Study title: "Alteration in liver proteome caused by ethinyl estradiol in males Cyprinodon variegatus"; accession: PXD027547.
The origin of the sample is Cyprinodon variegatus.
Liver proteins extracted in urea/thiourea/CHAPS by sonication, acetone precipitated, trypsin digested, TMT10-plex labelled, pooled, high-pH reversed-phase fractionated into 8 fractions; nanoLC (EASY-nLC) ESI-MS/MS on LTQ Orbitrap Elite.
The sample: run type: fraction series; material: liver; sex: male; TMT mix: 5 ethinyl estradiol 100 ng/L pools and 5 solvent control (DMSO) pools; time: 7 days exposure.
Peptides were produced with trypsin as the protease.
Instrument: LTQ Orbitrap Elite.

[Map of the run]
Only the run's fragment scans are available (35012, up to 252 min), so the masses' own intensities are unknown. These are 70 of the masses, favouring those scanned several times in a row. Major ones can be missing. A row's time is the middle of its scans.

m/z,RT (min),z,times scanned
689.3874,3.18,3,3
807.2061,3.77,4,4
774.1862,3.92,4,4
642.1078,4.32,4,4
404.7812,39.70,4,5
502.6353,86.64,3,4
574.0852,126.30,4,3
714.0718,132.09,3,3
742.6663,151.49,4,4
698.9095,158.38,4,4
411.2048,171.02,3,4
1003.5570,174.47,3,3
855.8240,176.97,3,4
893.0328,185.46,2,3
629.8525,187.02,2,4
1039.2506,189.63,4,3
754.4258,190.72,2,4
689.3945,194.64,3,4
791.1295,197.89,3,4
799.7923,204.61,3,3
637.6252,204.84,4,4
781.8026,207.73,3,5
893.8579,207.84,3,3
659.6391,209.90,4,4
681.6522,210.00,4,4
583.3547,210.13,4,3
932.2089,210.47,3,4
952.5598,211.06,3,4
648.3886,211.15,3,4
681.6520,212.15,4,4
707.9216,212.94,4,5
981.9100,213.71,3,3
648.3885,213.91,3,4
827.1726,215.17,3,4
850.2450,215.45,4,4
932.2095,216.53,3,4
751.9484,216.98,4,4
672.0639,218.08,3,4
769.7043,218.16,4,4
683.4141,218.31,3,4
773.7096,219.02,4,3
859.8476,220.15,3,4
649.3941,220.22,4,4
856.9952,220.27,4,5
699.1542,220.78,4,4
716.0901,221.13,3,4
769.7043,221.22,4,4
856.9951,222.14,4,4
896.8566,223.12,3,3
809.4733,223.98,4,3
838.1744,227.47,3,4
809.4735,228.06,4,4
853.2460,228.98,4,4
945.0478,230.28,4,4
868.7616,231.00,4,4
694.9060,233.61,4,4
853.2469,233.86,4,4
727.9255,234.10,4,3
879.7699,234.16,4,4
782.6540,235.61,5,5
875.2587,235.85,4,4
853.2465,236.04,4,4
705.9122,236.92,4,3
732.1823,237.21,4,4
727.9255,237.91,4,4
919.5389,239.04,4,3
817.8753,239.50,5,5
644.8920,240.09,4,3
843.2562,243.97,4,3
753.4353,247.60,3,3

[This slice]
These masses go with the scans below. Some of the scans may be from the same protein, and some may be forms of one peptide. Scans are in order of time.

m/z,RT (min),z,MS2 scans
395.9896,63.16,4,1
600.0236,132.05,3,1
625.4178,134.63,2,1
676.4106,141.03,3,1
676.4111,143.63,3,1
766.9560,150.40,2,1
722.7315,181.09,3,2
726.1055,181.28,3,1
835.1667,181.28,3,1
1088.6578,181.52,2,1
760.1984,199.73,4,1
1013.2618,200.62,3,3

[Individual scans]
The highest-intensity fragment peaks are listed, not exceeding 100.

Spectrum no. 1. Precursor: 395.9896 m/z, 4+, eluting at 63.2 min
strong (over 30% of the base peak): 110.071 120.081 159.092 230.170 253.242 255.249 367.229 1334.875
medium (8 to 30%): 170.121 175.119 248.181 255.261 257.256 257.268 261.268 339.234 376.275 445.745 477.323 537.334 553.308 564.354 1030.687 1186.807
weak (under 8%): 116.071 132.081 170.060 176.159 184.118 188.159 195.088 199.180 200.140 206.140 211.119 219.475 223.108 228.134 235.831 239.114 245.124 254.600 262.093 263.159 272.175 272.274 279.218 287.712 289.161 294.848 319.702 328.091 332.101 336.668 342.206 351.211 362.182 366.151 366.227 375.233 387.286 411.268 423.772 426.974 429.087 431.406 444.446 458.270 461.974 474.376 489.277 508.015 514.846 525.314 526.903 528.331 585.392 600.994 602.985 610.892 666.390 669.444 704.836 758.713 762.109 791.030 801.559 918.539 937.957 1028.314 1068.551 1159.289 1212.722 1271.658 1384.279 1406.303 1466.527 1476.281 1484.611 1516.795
Leading candidate: (tmt)-HWIITHSTK(tmt) - 0.90
Ion assignments: imm H (110.071), imm W (159.092), b1^2 (184.118), cleaved tag (230.170), a1 (339.234), y4-18^2 (342.206), y4^2 (351.211), b1 (367.229), y1 (376.275), y2 (477.323), a2 (525.314), b2 (553.308), y3 (564.354), b3 (666.390)

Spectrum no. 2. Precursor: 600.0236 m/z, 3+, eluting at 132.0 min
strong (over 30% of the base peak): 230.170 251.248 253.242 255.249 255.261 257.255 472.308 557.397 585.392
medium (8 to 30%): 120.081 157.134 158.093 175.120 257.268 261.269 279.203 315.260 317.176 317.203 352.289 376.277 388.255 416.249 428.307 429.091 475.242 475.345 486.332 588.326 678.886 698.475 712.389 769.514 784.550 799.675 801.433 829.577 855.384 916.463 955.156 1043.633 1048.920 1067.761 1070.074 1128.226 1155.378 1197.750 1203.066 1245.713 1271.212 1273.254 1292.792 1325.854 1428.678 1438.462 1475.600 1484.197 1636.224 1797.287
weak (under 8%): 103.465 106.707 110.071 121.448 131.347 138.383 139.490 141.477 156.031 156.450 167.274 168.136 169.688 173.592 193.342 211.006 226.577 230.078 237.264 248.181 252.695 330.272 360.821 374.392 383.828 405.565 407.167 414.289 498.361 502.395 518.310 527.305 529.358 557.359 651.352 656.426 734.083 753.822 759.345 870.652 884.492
Leading candidate: K(tmt)GGIIAIDNVLWGGR - 0.98
Ion assignments: y1-17 (158.093), y1 (175.120), cleaved tag (230.170), a1 (330.272), b3 (472.308), y4 (475.242), a4 (557.397), b4 (585.392), y5 (588.326), b5 (698.475), y14-17^2 (712.389), b6 (769.514), y7 (801.433), y8 (916.463)

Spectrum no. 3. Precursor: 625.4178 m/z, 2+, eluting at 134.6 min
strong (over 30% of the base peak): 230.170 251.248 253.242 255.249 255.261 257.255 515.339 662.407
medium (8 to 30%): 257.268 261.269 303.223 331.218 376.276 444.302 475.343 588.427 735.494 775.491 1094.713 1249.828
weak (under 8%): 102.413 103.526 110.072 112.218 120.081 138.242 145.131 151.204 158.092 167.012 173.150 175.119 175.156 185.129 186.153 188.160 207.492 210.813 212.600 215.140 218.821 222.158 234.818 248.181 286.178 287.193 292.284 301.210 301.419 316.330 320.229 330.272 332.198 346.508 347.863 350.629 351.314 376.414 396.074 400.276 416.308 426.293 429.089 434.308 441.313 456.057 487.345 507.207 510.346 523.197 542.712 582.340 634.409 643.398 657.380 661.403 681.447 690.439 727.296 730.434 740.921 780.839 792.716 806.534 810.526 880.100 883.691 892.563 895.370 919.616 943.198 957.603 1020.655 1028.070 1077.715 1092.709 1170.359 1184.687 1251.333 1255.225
Leading candidate: (tmt)-TLAFLVK(tmt) - 0.99
Ion assignments: imm F (120.081), cleaved tag (230.170), a1 (303.223), b1 (331.218), int(LAF) (332.198), y1 (376.276), a2 (416.308), b2-18 (426.293), b2 (444.302), y2 (475.343), a3 (487.345), b3 (515.339), y3 (588.427), a4 (634.409), b4 (662.407), y4 (735.494), b5 (775.491), y5 (806.534), y6 (919.616), precursor (1249.828)

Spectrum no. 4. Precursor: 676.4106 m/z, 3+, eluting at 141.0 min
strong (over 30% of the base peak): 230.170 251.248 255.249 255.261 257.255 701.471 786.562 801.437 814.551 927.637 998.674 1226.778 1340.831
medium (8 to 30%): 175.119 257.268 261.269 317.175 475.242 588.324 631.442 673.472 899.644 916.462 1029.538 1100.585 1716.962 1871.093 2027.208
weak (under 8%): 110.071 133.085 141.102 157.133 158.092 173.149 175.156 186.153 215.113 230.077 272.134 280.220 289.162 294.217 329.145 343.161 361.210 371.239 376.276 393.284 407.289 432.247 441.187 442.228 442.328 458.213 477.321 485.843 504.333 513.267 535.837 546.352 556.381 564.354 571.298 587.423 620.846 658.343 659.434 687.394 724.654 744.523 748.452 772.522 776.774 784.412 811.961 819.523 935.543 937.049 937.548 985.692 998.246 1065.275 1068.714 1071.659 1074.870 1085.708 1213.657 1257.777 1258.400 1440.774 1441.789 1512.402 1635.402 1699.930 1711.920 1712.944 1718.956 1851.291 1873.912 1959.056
Against scan 2, this peptide measures about 229.16 Da heavier. The peaks in common include that scan's y1, y4, y5, y7 and y8. Shifted by that mass: scan 2's b3 to 701.471, b4 to 814.551, b5 to 927.637, b6 to 998.674.
Leading candidate: (tmt)-K(tmt)GGIIAIDNVLWGGR - 0.99
Ion assignments: y1-17 (158.092), y1 (175.119), y2-17 (215.113), int(DN) (230.077), cleaved tag (230.170), y3-17 (272.134), y3 (289.162), b1^2 (294.217), int(DNV) (329.145), int(IDN) (343.161), int(IDNV) (442.228), y4-17 (458.213), y4 (475.242), b7^2 (556.381), y5-17 (571.298), b1 (587.423), y5 (588.324), a3 (673.472), y6 (687.394), b3 (701.471), y7-17 (784.412), a4 (786.562), y7 (801.437), b4 (814.551), a5 (899.644), y8 (916.462), b5 (927.637), b6 (998.674), y9 (1029.538), y10 (1100.585), y11 (1213.657), b8 (1226.778), b9 (1340.831), y14 (1440.774), y14 iso1 (1441.789), precursor (2027.208)

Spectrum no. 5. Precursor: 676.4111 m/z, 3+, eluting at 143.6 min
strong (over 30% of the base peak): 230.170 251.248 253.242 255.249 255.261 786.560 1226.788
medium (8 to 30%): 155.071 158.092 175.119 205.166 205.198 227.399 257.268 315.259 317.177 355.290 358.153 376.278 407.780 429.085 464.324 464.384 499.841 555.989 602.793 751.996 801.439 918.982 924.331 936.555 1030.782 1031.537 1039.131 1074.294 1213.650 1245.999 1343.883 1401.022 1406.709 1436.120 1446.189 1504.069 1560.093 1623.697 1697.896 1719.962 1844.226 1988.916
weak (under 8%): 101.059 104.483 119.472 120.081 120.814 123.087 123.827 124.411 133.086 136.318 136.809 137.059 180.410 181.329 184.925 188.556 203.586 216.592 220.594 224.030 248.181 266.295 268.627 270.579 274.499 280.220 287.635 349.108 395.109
The same precursor as scan 4, but 3 min later. Recurring here: that scan's b8, y1 and y7.
Leading candidate: (tmt)-K(tmt)GGIIAIDNVLWGGR - 0.90
Ion assignments: y1-17 (158.092), y1 (175.119), cleaved tag (230.170), b4^2 (407.780), b5^2 (464.324), b6^2 (499.841), y7 (801.439), b8 (1226.788)

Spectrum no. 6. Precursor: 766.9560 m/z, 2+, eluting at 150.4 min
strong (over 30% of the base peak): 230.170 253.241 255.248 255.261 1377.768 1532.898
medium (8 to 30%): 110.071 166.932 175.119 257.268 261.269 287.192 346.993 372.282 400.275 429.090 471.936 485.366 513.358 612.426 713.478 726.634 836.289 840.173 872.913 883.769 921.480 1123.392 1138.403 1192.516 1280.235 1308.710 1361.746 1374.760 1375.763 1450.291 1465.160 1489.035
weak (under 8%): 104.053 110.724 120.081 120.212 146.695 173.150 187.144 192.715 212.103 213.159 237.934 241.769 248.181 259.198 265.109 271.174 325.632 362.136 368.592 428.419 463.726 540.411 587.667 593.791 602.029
Leading candidate: (tmt)-GLIVTISSMGGLR - 0.80
Ion assignments: imm M (104.053), y1 (175.119), cleaved tag (230.170), a1 (259.198), y2-17 (271.174), b1 (287.192), a2 (372.282), b2 (400.275), a3 (485.366), b3 (513.358), b4 (612.426), b5 (713.478), y9 (921.480), precursor (1532.898)

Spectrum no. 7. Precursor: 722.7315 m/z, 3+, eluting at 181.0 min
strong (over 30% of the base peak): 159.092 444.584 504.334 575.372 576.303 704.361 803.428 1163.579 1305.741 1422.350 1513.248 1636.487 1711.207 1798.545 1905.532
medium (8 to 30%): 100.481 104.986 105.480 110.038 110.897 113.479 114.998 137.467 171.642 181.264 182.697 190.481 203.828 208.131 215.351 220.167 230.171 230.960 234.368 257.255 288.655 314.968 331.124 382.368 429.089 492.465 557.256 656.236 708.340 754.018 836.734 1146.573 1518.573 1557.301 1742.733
Leading candidate: (tmt)-NMTQVVQDFLWAQK(tmt) - 0.90
Ion assignments: imm W (159.092), cleaved tag (230.171), y2 (504.334), y3 (575.372), b3 (576.303), b4 (704.361), b5 (803.428)

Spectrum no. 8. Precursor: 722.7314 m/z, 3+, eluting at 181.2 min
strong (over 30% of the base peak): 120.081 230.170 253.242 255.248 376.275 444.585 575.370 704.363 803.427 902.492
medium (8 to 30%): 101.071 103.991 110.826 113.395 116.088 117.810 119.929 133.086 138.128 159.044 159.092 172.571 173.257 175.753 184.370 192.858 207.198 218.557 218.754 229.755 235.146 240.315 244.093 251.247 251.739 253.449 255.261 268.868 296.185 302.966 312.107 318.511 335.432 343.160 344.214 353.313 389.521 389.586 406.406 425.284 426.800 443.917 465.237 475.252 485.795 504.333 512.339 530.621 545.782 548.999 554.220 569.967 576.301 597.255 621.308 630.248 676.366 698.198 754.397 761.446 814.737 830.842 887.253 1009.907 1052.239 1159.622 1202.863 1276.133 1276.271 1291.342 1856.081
Same precursor as scan 7 and at about the same time. Shared peaks include scan 7's b3, b4, b5, y2 and y3.
Leading candidate: (tmt)-NMTQVVQDFLWAQK(tmt) - 0.99
Ion assignments: imm Q (101.071), imm F (120.081), imm W (159.092), cleaved tag (230.170), int(VQD) (343.160), b1 (344.214), y1 (376.275), b2 (475.252), y2 (504.333), y3 (575.370), b3 (576.301), a4 (676.366), b4 (704.363), y4 (761.446), b5 (803.427), b6 (902.492)

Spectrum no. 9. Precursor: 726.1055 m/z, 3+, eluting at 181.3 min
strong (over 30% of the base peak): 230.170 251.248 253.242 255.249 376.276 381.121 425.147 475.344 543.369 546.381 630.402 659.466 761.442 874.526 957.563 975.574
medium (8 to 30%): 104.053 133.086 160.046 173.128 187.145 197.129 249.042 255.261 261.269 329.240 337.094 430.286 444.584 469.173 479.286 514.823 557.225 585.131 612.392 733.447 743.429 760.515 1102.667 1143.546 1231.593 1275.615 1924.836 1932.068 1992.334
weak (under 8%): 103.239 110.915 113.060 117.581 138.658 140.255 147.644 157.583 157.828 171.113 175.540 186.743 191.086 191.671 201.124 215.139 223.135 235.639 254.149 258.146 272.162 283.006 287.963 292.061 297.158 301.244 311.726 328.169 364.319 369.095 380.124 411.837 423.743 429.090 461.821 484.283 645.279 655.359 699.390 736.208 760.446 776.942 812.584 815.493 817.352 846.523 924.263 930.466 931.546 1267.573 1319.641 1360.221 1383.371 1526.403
Leading candidate: (tmt)-VTLSMLTVGDGLTLAVK(tmt) - 0.99
Ion assignments: imm M (104.053), int(GL) (171.113), int(LS-28) (173.128), int(TL-28) (187.145), int(TL-18) (197.129), int(LS) (201.124), int(TL) (215.139), cleaved tag (230.170), int(GLT-18) (254.149), int(TVG) (258.146), int(GLT) (272.162), a1 (301.244), b1 (329.240), y1 (376.276), b2 (430.286), y2 (475.344), b3 (543.369), y3 (546.381), b4-18 (612.392), b4 (630.402), y4 (659.466), a5 (733.447), b5-18 (743.429), y5 (760.515), b5 (761.442), b6 (874.526), b7-18 (957.563), b7 (975.574), y9 (1102.667)

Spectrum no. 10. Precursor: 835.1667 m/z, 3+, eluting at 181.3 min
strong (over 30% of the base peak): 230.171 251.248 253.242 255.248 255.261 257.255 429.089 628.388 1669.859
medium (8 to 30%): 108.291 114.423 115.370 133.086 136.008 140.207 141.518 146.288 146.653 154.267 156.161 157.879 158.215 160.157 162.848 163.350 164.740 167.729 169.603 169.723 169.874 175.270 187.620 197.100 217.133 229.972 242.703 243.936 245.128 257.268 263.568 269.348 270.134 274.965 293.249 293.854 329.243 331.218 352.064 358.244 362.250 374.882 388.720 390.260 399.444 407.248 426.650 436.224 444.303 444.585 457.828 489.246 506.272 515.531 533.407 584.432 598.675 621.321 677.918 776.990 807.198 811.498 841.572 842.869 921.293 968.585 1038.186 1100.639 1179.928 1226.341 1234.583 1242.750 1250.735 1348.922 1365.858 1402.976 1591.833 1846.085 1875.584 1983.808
Leading candidate: unassigned

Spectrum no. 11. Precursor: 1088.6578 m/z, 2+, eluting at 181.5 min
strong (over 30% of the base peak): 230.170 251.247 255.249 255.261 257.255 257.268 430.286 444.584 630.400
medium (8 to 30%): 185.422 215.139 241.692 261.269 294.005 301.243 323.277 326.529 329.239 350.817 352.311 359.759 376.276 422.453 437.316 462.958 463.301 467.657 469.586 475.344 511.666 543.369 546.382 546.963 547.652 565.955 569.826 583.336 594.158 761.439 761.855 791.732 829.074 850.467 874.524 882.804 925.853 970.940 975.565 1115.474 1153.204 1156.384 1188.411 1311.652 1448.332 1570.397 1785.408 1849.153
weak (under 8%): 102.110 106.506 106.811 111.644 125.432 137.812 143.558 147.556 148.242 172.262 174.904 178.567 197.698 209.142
Same neutral mass as scan 9, in a different charge state and at about the same time. Recurring here: scan 9's b3, b4, b5, b6, b7, y1, y2 and y3.
Leading candidate: (tmt)-VTLSMLTVGDGLTLAVK(tmt) - 0.99
Ion assignments: cleaved tag (230.170), a1 (301.243), b1 (329.239), y1 (376.276), b2 (430.286), y2 (475.344), b3 (543.369), y3 (546.382), b4 (630.400), b5 (761.439), b6 (874.524), b7 (975.565)

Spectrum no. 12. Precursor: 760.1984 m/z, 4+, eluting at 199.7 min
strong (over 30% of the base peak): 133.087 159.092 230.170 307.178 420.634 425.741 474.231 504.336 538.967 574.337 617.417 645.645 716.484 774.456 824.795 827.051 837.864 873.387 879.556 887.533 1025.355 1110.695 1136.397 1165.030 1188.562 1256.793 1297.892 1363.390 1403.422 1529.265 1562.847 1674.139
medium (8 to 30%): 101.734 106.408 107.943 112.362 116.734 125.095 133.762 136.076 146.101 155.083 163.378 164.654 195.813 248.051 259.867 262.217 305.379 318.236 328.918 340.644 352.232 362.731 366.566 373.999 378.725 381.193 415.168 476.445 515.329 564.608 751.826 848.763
Leading candidate: (tmt)-GVTSISLWPGPVQTELVSQLVIQK(tmt) - 0.90
Ion assignments: imm W (159.092), cleaved tag (230.170), y2 (504.336), b4 (574.337), y3 (617.417), y4 (716.484), b6 (774.456), b7 (887.533), y9 (1256.793)

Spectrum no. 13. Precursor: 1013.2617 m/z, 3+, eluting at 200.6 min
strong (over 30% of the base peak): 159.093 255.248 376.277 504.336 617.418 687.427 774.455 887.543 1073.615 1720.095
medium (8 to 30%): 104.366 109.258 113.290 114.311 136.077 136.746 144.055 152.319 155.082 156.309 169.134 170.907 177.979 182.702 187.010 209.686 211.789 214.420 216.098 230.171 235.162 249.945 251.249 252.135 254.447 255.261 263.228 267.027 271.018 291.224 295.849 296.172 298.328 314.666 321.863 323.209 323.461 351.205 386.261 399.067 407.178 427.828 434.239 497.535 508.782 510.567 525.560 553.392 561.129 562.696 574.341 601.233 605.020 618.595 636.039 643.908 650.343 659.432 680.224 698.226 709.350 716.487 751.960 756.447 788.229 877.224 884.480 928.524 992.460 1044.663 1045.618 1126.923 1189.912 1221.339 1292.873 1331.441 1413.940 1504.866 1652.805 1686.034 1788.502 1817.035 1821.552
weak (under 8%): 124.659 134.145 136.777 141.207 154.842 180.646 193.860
Same neutral mass as scan 12, in a different charge state. Shared peaks include that scan's b4, b6, b7, y2, y3 and y4.
Leading candidate: (tmt)-GVTSISLWPGPVQTELVSQLVIQK(tmt) - 0.90
Ion assignments: imm W (159.093), cleaved tag (230.171), int(PGP) (252.135), int(PGPV) (351.205), y1 (376.277), b2 (386.261), y2 (504.336), b4 (574.341), y3 (617.418), a5 (659.432), b5 (687.427), y4 (716.487), b6-18 (756.447), b6 (774.455), b7 (887.543), y7 (1044.663), b8 (1073.615)

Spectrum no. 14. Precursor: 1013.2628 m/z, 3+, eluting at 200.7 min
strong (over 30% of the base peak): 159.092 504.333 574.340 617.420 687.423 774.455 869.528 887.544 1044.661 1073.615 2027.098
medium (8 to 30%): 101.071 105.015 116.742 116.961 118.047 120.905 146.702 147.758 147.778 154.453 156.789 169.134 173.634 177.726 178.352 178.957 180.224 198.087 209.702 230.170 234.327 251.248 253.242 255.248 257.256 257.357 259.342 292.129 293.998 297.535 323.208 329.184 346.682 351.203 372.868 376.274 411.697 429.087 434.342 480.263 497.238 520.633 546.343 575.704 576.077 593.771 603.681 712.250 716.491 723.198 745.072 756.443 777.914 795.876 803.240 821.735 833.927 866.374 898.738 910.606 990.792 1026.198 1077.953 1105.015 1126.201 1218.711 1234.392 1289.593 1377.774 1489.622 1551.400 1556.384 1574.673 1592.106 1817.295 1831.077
Same neutral mass as scan 12, in a different charge state. Recurring here: that scan's b4, b6, b7, y2, y3 and y4.
Leading candidate: (tmt)-GVTSISLWPGPVQTELVSQLVIQK(tmt) - 0.90
Ion assignments: imm Q (101.071), imm W (159.092), cleaved tag (230.170), int(VQT) (329.184), int(PGPV) (351.203), y1 (376.274), y2 (504.333), a4 (546.343), b4 (574.340), y3 (617.420), b5 (687.423), y4 (716.491), b6-18 (756.443), b6 (774.455), b7-18 (869.528), b7 (887.544), y7 (1044.661), b8 (1073.615)

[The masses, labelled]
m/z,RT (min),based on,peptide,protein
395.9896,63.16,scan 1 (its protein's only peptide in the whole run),(tmt)-HWIITHSTK(tmt),D-amino-acid oxidase (A0A3Q2DJQ6) (rests on one peptide)
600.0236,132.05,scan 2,K(tmt)GGIIAIDNVLWGGR,Catechol-O-methyltransferase domain containing 1 (A0A3Q2DIW1)
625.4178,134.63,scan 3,(tmt)-TLAFLVK(tmt),N-acetyltaurine hydrolase (A0A3Q2EGX4)
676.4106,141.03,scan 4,(tmt)-K(tmt)GGIIAIDNVLWGGR,Catechol-O-methyltransferase domain containing 1 (A0A3Q2DIW1)
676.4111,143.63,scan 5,(tmt)-K(tmt)GGIIAIDNVLWGGR,Catechol-O-methyltransferase domain containing 1 (A0A3Q2DIW1)
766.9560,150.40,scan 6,(tmt)-GLIVTISSMGGLR (uncertain),"Dehydrogenase/reductase (SDR family) member 1 (A0A3Q2CI36), if the peptide is right"
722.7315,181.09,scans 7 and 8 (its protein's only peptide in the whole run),(tmt)-NMTQVVQDFLWAQK(tmt),"Peptidyl arginine deiminase, type II (A0A3Q2GPP6) (rests on one peptide)"
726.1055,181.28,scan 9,(tmt)-VTLSMLTVGDGLTLAVK(tmt),Catechol-O-methyltransferase domain containing 1 (A0A3Q2DIW1)
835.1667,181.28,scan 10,unlabelled,-
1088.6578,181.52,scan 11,(tmt)-VTLSMLTVGDGLTLAVK(tmt),Catechol-O-methyltransferase domain containing 1 (A0A3Q2DIW1)
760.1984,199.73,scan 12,(tmt)-GVTSISLWPGPVQTELVSQLVIQK(tmt),Dehydrogenase/reductase (SDR family) member 1 (A0A3Q2CI36)
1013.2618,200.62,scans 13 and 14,(tmt)-GVTSISLWPGPVQTELVSQLVIQK(tmt),Dehydrogenase/reductase (SDR family) member 1 (A0A3Q2CI36)

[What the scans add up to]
- Scans 2, 4, 5, 9 and 11: 2 peptides of Catechol-O-methyltransferase domain containing 1 (A0A3Q2DIW1). These scans cover residues 199-213 and 240-256 of its 257 residues.